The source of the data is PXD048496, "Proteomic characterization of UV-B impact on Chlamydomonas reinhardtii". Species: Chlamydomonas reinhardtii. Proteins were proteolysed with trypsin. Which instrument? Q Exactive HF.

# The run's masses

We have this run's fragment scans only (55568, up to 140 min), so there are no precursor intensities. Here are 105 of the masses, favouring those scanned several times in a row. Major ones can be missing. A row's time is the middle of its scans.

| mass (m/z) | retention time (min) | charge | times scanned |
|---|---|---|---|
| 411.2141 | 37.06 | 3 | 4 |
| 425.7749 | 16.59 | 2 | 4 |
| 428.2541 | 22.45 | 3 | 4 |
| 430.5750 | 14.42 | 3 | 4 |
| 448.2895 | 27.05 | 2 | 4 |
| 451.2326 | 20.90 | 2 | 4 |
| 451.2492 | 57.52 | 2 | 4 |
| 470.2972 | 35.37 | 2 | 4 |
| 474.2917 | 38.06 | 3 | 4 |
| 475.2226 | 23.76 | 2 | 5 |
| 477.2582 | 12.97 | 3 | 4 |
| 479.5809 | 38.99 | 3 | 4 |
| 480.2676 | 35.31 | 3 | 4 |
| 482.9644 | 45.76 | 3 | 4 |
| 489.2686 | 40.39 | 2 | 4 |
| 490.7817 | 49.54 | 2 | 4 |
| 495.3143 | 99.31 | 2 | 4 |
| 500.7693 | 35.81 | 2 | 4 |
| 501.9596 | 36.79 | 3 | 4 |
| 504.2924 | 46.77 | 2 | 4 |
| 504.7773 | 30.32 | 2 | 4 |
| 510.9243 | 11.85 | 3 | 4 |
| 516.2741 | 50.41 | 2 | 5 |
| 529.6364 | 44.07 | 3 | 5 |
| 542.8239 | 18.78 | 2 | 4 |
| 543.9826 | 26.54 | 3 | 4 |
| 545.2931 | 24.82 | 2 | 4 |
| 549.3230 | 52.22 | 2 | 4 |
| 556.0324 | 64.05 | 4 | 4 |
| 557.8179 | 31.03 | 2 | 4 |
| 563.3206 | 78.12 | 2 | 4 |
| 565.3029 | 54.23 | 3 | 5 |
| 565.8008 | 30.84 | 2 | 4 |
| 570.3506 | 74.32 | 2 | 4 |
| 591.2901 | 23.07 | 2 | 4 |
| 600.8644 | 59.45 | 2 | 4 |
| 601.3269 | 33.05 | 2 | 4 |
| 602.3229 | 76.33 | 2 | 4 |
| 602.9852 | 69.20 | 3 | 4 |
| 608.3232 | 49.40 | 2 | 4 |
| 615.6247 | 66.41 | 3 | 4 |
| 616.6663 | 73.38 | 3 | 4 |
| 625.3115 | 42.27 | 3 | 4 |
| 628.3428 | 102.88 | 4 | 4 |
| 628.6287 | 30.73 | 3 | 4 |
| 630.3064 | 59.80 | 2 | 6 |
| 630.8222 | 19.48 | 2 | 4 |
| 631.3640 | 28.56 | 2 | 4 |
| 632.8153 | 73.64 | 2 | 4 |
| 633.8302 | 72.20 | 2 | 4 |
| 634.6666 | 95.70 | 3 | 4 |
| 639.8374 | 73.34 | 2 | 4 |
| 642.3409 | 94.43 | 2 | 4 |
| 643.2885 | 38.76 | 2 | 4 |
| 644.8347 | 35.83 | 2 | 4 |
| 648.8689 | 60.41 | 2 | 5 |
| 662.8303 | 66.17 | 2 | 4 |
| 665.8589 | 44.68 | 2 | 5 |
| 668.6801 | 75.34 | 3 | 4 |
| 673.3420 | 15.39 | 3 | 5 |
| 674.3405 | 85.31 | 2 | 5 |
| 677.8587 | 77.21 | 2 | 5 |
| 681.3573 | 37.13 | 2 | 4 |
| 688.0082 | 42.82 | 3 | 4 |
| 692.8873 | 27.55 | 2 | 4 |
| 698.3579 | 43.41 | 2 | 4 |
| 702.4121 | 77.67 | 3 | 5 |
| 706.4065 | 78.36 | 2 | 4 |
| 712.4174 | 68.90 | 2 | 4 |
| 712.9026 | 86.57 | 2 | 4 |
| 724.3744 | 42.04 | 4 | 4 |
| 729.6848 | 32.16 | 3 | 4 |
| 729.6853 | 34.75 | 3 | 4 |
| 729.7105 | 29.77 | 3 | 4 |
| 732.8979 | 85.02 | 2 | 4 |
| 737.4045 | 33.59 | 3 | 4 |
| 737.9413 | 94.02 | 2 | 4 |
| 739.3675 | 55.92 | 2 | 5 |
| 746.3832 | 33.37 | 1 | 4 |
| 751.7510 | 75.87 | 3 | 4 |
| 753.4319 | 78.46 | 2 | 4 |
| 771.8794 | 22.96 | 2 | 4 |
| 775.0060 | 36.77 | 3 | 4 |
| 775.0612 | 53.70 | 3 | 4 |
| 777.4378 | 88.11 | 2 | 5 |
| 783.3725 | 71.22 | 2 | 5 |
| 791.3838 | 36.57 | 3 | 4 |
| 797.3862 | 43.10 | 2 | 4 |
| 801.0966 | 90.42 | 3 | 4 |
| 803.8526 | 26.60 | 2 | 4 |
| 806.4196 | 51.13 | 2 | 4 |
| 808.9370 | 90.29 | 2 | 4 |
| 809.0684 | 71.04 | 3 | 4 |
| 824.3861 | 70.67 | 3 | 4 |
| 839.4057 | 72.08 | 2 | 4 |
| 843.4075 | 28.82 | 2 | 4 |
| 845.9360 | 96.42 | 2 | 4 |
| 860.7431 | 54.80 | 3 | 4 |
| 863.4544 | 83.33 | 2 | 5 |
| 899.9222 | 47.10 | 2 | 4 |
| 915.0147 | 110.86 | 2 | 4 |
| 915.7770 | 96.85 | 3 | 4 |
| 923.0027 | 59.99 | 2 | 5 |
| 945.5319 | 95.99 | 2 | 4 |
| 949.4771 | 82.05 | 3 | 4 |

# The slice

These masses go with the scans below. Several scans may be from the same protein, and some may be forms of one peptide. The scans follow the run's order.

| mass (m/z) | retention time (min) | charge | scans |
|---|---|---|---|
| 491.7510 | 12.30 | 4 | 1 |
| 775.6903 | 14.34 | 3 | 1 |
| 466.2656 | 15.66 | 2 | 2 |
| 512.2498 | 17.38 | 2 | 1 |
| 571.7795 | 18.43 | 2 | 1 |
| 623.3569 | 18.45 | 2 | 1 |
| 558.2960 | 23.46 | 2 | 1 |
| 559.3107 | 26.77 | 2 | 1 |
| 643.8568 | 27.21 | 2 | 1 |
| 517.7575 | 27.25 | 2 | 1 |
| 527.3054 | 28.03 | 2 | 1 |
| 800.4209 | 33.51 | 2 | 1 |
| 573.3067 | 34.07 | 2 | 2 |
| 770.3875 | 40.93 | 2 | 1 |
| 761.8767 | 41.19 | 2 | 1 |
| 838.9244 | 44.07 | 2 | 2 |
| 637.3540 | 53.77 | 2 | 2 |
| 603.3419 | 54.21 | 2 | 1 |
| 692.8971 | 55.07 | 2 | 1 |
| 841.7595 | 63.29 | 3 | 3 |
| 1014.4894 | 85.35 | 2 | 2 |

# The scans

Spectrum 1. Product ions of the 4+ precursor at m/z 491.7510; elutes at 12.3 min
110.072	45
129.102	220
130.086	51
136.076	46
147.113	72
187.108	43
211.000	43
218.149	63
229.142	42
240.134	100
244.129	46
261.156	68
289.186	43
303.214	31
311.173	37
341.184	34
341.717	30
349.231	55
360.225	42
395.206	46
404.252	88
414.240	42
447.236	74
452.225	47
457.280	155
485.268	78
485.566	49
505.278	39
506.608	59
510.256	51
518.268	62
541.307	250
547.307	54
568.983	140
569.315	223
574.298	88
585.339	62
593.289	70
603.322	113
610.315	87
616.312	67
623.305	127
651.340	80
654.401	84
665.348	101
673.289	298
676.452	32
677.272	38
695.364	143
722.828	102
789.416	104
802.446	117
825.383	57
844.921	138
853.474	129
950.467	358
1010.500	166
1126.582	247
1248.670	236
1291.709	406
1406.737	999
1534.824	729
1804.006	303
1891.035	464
Matches: {"VSAESNHLSQEQLHSVAK": 0.90}
Assignments: imm. H = 110.072; y1-H2O = 129.102; y1-NH3 = 130.086; y1 = 147.113; b2 = 187.108; y2 = 218.149; b3-H2O = 240.134; y4 = 404.252; y5 = 541.307; y16 3+ = 593.289; y6 = 654.401; y14 2+ = 789.416; y15-H2O 2+ = 844.921; y10 = 1126.582

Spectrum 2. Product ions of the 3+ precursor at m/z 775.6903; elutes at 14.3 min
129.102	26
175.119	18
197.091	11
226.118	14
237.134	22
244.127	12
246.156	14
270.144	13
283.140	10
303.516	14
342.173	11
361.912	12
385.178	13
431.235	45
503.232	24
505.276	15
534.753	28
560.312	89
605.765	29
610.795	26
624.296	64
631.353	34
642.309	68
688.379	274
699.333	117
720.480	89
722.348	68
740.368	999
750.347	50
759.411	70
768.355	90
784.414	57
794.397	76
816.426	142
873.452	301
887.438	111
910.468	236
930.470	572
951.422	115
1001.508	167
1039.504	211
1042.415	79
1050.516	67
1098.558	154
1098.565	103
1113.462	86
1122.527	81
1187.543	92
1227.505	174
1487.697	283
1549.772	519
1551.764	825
Matches: {"VHC[Carbamidomethyl]DLDTSGGAGGPAGGGAGAGGLTGR": 0.99}
Assignments: y1 = 175.119; GPA internal = 226.118; b2 = 237.134; AGGP internal = 283.140; y6 = 560.312; y7 = 631.353; y8 = 688.379; y9 = 759.411; y10 = 816.426; y11 = 873.452; y12 = 930.470; y13 = 1001.508; b10 = 1042.415; y14 = 1098.565; b11 = 1113.462; b13 = 1227.505

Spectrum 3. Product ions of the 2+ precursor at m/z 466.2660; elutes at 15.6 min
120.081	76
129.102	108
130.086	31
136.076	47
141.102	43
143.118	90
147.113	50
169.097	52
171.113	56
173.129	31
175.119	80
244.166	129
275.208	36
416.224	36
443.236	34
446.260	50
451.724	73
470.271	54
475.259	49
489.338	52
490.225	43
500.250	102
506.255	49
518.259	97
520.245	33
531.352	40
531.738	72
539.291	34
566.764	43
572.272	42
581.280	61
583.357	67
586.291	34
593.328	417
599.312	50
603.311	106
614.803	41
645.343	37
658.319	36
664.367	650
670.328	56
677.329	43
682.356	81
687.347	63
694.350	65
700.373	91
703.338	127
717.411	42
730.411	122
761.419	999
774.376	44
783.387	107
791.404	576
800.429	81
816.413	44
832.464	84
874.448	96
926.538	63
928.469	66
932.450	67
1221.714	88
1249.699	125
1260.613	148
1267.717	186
Matches: {"VAPAFTTPK": 0.99}
Assignments: imm. F = 120.081; y1-H2O = 129.102; y1-NH3 = 130.086; a2 = 143.118; y1 = 147.113; b2 = 171.113; y2 = 244.166; y4 = 446.260; PAFTT internal = 518.259; y5 = 593.328; y6 = 664.367; y7 = 761.419; y8 = 832.464

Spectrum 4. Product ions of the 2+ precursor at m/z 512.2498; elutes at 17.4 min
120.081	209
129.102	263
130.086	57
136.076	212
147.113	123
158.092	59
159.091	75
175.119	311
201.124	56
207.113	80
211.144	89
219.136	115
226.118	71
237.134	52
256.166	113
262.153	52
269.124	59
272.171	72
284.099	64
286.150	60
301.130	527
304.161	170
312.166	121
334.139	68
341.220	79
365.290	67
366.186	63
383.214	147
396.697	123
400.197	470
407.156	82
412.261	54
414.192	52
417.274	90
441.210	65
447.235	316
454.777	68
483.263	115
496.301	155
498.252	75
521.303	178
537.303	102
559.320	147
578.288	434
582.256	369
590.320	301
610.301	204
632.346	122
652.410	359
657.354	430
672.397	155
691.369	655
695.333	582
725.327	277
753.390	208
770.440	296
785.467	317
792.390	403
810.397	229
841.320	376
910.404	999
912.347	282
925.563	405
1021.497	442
Matches: {"LGQDYWNK": 0.99}
Assignments: y1-H2O = 129.102; y1-NH3 = 130.086; imm. Y = 136.076; y1 = 147.113; imm. W = 159.091; b4 = 414.192; y3 = 447.235; y4 = 610.301; y5 = 725.327; y7 = 910.404

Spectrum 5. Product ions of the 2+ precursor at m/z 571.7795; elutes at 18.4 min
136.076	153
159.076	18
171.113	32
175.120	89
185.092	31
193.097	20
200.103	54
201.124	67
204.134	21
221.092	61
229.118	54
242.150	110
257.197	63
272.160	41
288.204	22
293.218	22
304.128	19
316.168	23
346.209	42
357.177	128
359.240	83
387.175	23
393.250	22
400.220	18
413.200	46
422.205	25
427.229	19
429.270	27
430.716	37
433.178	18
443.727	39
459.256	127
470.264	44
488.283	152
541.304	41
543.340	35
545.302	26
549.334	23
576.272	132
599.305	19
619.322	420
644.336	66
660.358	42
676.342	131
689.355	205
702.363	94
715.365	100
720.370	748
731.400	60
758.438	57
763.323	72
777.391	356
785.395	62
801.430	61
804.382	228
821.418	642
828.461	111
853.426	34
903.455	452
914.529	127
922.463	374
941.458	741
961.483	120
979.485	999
Matches: {"YGTTTMEALR": 0.99}
Assignments: imm. Y = 136.076; GT internal = 159.076; y1 = 175.120; a2 = 193.097; b2 = 221.092; y2 = 288.204; b3-H2O = 304.128; y3 = 359.240; TMEA internal = 433.178; y4 = 488.283; y5 = 619.322; y6-H2O = 702.363; y6 = 720.370; y7-NH3 = 804.382; y7 = 821.418; y8 = 922.463; y9-H2O = 961.483; y9 = 979.485

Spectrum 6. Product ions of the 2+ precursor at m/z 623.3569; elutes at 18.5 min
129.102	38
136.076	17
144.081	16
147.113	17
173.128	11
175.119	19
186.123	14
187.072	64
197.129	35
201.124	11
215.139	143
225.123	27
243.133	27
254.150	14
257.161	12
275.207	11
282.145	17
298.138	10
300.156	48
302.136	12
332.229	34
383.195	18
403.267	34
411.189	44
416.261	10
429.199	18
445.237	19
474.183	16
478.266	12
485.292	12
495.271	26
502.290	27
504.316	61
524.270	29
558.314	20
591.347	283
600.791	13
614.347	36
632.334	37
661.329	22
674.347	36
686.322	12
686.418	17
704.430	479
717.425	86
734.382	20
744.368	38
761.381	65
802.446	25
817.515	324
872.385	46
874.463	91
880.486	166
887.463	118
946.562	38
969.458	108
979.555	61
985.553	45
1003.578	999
Matches: {"EIGEILSTAGKK": 0.99}
Assignments: y1-H2O = 129.102; y1 = 147.113; LS-CO internal = 173.128; GK internal = 186.123; GE internal = 187.072; LS internal = 201.124; a2 = 215.139; b2-H2O = 225.123; b2 = 243.133; AGK internal = 257.161; y2 = 275.207; b3-H2O = 282.145; b3 = 300.156; y3 = 332.229; y4 = 403.267; b4-H2O = 411.189; b4 = 429.199; y10 2+ = 502.290; y5 = 504.316; b5-H2O = 524.270; y6 = 591.347; parent-H2O 2+ = 614.347; y7-H2O = 686.418; y7 = 704.430; y8 = 817.515; y9 = 946.562; y10 = 1003.578

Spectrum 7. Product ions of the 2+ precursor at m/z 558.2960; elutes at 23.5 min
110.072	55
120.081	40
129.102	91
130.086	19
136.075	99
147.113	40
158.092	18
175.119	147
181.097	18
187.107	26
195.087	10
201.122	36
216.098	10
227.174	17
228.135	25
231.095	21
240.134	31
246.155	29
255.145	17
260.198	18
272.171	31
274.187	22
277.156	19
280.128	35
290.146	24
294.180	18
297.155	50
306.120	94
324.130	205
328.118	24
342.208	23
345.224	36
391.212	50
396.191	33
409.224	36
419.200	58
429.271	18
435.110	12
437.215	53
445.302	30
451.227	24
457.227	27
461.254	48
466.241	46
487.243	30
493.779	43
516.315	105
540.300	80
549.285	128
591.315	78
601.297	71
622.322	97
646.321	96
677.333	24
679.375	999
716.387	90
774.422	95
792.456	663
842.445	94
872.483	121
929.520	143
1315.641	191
Matches: {"EGHIYLLDR": 0.99}
Assignments: imm. H = 110.072; imm. Y = 136.075; y1-NH3 = 158.092; y1 = 175.119; GH internal = 195.087; LL internal = 227.174; IY internal = 277.156; y2 = 290.146; b3-H2O = 306.120; b3 = 324.130; b4-H2O = 419.200; b4 = 437.215; y8 2+ = 493.779; y4 = 516.315; parent-H2O 2+ = 549.285; y5 = 679.375; y6 = 792.456; y7 = 929.520

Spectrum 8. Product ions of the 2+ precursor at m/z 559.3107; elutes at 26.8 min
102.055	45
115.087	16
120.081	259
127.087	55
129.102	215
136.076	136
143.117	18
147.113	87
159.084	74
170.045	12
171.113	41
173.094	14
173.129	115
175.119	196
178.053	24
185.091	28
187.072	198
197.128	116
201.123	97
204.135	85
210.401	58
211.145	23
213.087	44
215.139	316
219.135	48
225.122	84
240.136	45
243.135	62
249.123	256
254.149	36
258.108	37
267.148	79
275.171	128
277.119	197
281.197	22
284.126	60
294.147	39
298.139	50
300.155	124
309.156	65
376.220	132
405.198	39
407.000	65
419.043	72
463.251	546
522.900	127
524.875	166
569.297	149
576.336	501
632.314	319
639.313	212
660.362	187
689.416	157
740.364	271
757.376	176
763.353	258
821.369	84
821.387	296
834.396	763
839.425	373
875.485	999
Against scan 6, this peptide measures about 128.09 Da lighter. Recurring here: scan 6's b2, b3 and y1. Shifted by that mass: scan 6's y3 to 204.135 (y2 here), y4 to 275.171 (y3 here), y5 to 376.220 (y4 here), y6 to 463.251 (y5 here), y7 to 576.336 (y6 here).
Matches: {"EIGEILSTAGK": 0.99}
Assignments: a1 = 102.055; y1-H2O = 129.102; y1 = 147.113; y2 = 204.135; a2 = 215.139; b2-H2O = 225.122; b2 = 243.135; y3 = 275.171; b3 = 300.155; y4 = 376.220; y5 = 463.251; y6 = 576.336; y7 = 689.416; y9 = 875.485

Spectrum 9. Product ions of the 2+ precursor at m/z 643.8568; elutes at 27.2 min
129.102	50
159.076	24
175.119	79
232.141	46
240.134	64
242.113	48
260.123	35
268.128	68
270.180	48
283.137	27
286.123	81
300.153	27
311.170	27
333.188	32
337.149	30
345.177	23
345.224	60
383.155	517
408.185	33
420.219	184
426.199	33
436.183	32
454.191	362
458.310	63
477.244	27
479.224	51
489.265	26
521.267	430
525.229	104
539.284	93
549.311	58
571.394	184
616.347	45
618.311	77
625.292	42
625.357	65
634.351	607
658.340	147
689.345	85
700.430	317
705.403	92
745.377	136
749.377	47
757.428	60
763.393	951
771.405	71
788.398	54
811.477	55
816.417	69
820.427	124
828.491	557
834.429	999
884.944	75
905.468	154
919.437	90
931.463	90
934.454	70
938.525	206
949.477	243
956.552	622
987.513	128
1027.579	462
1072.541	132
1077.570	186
Matches: {"SATAQQELLLGR": 0.99}
Assignments: b2 = 159.076; y1 = 175.119; y2 = 232.141; b3-H2O = 242.113; b3 = 260.123; y3 = 345.224; y4 = 458.310; y5 = 571.394; y6 = 700.430; y7-NH3 = 811.477; y7 = 828.491; y8-H2O = 938.525; y8 = 956.552; y9 = 1027.579

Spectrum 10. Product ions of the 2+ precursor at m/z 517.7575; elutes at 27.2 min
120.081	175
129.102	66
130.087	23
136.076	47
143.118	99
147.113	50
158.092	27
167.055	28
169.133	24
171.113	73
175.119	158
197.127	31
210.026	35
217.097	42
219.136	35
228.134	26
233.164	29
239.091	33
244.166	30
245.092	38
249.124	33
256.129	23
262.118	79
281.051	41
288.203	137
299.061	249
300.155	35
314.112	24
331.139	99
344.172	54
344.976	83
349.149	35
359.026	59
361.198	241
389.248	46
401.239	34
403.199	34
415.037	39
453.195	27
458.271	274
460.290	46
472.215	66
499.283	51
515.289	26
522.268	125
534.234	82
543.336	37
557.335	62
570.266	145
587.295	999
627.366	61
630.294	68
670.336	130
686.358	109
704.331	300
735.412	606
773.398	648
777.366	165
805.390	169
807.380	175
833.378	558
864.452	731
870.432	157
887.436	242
Matches: {"FNSVPEWR": 0.99}
Assignments: imm. F = 120.081; y1-NH3 = 158.092; y1 = 175.119; b2-NH3 = 245.092; b2 = 262.118; b3-H2O = 331.139; y2-NH3 = 344.172; b3 = 349.149; y2 = 361.198; y4-NH3 = 570.266; y4 = 587.295; y5 = 686.358; y6 = 773.398; y7 = 887.436
Apparently also in the isolation window: AVEFAGATLR, 2+, precursor 517.78. Ions: b2 = 171.113; y2 = 288.203; b3 = 300.155; y3 = 389.248; y4 = 460.290; y7 = 735.412; y8 = 864.452

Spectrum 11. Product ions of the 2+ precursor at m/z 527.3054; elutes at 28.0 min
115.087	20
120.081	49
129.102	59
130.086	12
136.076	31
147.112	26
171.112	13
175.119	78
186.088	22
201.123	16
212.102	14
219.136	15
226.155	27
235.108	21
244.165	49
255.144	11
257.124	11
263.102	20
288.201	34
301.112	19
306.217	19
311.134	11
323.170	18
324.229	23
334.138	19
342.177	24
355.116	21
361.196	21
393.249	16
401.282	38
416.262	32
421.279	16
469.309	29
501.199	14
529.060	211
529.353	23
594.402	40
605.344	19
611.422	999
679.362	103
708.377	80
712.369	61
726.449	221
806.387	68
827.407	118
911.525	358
Matches: not identified

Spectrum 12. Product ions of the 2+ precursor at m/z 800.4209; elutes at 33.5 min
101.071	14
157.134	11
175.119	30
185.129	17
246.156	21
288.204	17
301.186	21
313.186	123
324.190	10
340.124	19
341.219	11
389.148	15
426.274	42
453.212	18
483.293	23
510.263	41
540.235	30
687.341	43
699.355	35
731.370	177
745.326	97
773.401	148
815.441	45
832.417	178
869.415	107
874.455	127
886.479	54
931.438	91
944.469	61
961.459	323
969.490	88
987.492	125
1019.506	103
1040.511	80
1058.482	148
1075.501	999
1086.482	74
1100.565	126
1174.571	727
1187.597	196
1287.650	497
Matches: {"ALQLVNETGGIEEAR": 0.99}
Assignments: imm. Q = 101.071; a2 = 157.134; y1 = 175.119; b2 = 185.129; y2 = 246.156; b3 = 313.186; QLV internal = 341.219; b4 = 426.274; y13-H2O 2+ = 699.355; y7 = 731.370; y8 = 832.417; y9 = 961.459; y10-NH3 = 1058.482; y10 = 1075.501; y11 = 1174.571; y12 = 1287.650

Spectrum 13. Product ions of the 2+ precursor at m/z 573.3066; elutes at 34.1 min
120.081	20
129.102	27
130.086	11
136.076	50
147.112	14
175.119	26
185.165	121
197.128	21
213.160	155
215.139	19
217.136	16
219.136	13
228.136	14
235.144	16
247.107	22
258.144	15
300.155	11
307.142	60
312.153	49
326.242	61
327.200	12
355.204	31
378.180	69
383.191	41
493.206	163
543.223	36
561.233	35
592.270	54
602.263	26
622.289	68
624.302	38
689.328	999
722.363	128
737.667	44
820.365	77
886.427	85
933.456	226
Matches: {"IVLMPVDAC[Carbamidomethyl]K": 0.99}
Assignments: y1-H2O = 129.102; y1-NH3 = 130.086; y1 = 147.112; a2 = 185.165; PV internal = 197.128; b2 = 213.160; y2 = 307.142; PVD internal = 312.153; b3 = 326.242; y3 = 378.180; PVDA internal = 383.191; y4 = 493.206; PVDAC[Carbamidomethyl] internal = 543.223; y5 = 592.270; y6 = 689.328; y7 = 820.365; y8 = 933.456

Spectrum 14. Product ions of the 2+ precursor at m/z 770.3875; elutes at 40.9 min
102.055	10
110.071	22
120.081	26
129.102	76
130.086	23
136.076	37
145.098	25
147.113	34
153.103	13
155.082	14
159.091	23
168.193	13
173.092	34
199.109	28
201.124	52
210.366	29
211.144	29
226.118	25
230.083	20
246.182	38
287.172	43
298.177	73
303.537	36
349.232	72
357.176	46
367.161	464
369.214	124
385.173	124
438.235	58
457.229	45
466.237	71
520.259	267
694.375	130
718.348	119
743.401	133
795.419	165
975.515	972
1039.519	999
Matches: {"QTATVPM[Oxidation]TYADVVK": 0.90}
Assignments: y1-H2O = 129.102; y1-NH3 = 130.086; imm. Y = 136.076; TA-CO internal = 145.098; y1 = 147.113; TA-H2O internal = 155.082; TA internal = 173.092; TV internal = 201.124; y2 = 246.182; TVP internal = 298.177; ATVP internal = 369.214; b4-NH3 = 385.173; y9 2+ = 520.259; y6 = 694.375; y7 = 795.419; y9-CH4SO = 975.515; y9 = 1039.519

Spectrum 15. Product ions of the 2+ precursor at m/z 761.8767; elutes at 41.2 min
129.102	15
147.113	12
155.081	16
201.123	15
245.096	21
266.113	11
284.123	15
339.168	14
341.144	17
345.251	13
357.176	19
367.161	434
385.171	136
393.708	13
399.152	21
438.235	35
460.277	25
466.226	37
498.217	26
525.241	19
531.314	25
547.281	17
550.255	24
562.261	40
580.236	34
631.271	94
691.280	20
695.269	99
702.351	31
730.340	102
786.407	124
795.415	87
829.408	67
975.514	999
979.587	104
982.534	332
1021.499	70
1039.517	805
Against scan 14, this peptide measures about 17.02 Da lighter. Shared peaks include that scan's y1, y7 and y9.
Matches: {"[Gln->pyro-Glu]-QTATVPM[Oxidation]TYADVVK": 0.99}
Assignments: y1-H2O = 129.102; y1 = 147.113; TV internal = 201.123; PM[Oxidation] internal = 245.096; b3-H2O = 266.113; b3 = 284.123; y3 = 345.251; a4 = 357.176; b4-H2O = 367.161; b4 = 385.171; y4 = 460.277; b5-H2O = 466.226; y5 = 531.314; PM[Oxidation]TYAD internal = 695.269; y7 = 795.415; y9-CH4SO = 975.514; y9-H2O = 1021.499; y9 = 1039.517

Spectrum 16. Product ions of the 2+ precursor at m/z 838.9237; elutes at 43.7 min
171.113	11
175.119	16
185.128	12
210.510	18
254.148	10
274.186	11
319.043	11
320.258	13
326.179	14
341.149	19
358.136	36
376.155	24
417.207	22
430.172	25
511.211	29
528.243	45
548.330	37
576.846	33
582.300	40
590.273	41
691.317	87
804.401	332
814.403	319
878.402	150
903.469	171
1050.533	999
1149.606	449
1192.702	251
Matches: {"AVDNQVFVLTC[Carbamidomethyl]SPAR": 0.99}
Assignments: b2 = 171.113; y1 = 175.119; y3-NH3 = 326.179; DNQ internal = 358.136; b5-NH3 = 511.211; b5 = 528.243; y5 = 590.273; y6 = 691.317; y7 = 804.401; y8 = 903.469; y9 = 1050.533; y10 = 1149.606

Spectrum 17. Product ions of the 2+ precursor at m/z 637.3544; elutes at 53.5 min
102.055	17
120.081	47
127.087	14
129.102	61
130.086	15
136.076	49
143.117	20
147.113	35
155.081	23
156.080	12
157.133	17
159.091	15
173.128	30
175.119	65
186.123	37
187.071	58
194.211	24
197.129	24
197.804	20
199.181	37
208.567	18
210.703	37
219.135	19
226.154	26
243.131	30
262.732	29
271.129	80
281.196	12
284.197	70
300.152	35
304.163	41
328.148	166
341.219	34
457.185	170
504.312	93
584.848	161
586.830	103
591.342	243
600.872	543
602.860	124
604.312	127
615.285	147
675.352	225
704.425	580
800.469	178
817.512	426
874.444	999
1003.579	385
Against scan 6, this peptide measures about 28.00 Da heavier. The peaks in common include scan 6's y1, y5, y6, y7, y8 and y10. Shifted by that mass: that scan's b2 to 271.129, b3 to 328.148, b4 to 457.185.
Matches: {"[Formyl]-EIGEILSTAGKK": 0.90}
Assignments: imm. E = 102.055; y1-H2O = 129.102; y1-NH3 = 130.086; y1 = 147.113; a2 = 243.131; b2 = 271.129; a3 = 300.152; b3 = 328.148; b4 = 457.185; y5 = 504.312; y6 = 591.342; y7 = 704.425; y8 = 817.512; y10 = 1003.579

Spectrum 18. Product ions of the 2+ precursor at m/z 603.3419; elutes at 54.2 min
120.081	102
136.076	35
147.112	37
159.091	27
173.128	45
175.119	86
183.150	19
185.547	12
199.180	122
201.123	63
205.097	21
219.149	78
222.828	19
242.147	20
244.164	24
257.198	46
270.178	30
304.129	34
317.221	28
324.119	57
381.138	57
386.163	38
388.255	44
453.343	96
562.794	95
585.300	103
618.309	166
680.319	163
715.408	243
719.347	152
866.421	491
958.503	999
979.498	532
Matches: {"LLLFDSEAAVK": 0.99}
Assignments: imm. F = 120.081; y1 = 147.112; a2 = 199.180; AAV internal = 242.147; y3 = 317.221; y4 = 388.255; y7 = 719.347; y8 = 866.421; y9 = 979.498

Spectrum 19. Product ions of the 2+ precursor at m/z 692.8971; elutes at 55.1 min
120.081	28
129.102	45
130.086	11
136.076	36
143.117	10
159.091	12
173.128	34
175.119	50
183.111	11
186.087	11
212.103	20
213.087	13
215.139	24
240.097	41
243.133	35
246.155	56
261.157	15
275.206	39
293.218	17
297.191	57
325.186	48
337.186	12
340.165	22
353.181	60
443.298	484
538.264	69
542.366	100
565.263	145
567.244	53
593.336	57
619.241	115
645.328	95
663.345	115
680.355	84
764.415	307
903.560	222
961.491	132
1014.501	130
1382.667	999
Matches: {"[Gln->pyro-Glu]-QQLETFLVPAKK": 0.99}
Assignments: imm. F = 120.081; y1-H2O = 129.102; y1-NH3 = 130.086; a2 = 212.103; b2 = 240.097; y2 = 275.206; PAK internal = 297.191; a3 = 325.186; b3 = 353.181; y4 = 443.298; y5 = 542.366; b5-H2O = 565.263; y8 = 903.560

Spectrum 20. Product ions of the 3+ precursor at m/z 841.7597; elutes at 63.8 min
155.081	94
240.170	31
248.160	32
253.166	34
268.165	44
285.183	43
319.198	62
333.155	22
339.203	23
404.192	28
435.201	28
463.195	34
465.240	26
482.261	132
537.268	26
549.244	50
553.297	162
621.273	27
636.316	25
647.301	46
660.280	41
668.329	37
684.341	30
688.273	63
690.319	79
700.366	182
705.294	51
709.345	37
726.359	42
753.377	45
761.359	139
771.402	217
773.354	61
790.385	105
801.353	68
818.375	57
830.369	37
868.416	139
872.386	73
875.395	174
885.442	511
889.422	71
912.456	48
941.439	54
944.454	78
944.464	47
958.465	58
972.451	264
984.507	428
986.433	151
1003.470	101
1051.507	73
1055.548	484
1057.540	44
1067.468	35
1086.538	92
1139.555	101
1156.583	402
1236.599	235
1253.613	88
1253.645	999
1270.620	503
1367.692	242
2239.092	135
Matches: not identified

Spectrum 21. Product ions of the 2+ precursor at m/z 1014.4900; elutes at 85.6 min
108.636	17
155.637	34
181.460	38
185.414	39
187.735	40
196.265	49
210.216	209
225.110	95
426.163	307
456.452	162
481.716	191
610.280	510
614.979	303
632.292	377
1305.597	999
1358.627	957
Matches: {"[Gln->pyro-Glu]-QQADLALSALEC[Carbamidomethyl]LPEGSSR": 0.60}
Assignments: b4 = 426.163; b6 = 610.280; y6 = 632.292; y12 = 1305.597

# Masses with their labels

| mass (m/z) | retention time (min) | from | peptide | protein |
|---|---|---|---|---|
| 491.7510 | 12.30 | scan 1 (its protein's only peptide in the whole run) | VSAESNHLSQEQLHSVAK | non-specific serine/threonine protein kinase (A8INH4) (rests on one peptide) |
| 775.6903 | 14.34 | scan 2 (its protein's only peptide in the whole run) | VHC[Carbamidomethyl]DLDTSGGAGGPAGGGAGAGGLTGR | MHD domain-containing protein (A0A2K3E3P6) (rests on one peptide) |
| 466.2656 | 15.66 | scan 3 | VAPAFTTPK | Pherophorin domain-containing protein (A0A2K3CQ34) |
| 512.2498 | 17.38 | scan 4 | LGQDYWNK | Uncharacterized protein (A8JF47) |
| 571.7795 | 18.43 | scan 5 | YGTTTMEALR | Uncharacterized protein (A8JF47) |
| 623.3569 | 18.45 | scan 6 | EIGEILSTAGKK | Uncharacterized protein (A8JF47) |
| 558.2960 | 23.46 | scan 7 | EGHIYLLDR | Uncharacterized protein (A8HT91) |
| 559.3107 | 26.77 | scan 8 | EIGEILSTAGK | Uncharacterized protein (A8JF47) |
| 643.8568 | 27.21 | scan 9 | SATAQQELLLGR | PCI domain-containing protein (A0A2K3CPH2) |
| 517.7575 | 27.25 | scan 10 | FNSVPEWR | PTC1p |
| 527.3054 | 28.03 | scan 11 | unknown | - |
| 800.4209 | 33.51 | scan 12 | ALQLVNETGGIEEAR | Uncharacterized protein (A8HRQ4) |
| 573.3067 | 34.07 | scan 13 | IVLMPVDAC[Carbamidomethyl]K | Uncharacterized protein (A8JF47) |
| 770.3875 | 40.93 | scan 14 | QTATVPM[Oxidation]TYADVVK | Uncharacterized protein (A8JF47) |
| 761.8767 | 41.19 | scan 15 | [Gln->pyro-Glu]-QTATVPM[Oxidation]TYADVVK | Uncharacterized protein (A8JF47) |
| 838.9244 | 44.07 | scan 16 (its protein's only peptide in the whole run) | AVDNQVFVLTC[Carbamidomethyl]SPAR | CN hydrolase domain-containing protein (A0A2K3D7T0) (rests on one peptide) |
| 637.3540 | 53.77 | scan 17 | [Formyl]-EIGEILSTAGKK | Uncharacterized protein (A8JF47) |
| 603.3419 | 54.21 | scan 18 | LLLFDSEAAVK | PCI domain-containing protein (A0A2K3CPH2) |
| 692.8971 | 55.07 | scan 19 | [Gln->pyro-Glu]-QQLETFLVPAKK | IDA4 |
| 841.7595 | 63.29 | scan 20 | unknown | - |
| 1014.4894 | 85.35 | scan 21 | [Gln->pyro-Glu]-QQADLALSALEC[Carbamidomethyl]LPEGSSR (uncertain) | Uncharacterized protein (A8HRQ4), if the peptide is right |

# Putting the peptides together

- Scans 4, 5, 6, 8, 13, 14, 15 and 17: 6 peptides of Uncharacterized protein (CHLRE_11g467535v5, A8JF47). These scans cover residues 113-124, 156-165, 228-237, 332-345 and 381-388 of its 416 residues.
- Scans 9 and 18: 2 peptides of PCI domain-containing protein (CHLRE_17g708300v5, A0A2K3CPH2). These scans cover residues 49-60 and 204-214 of its 265 residues.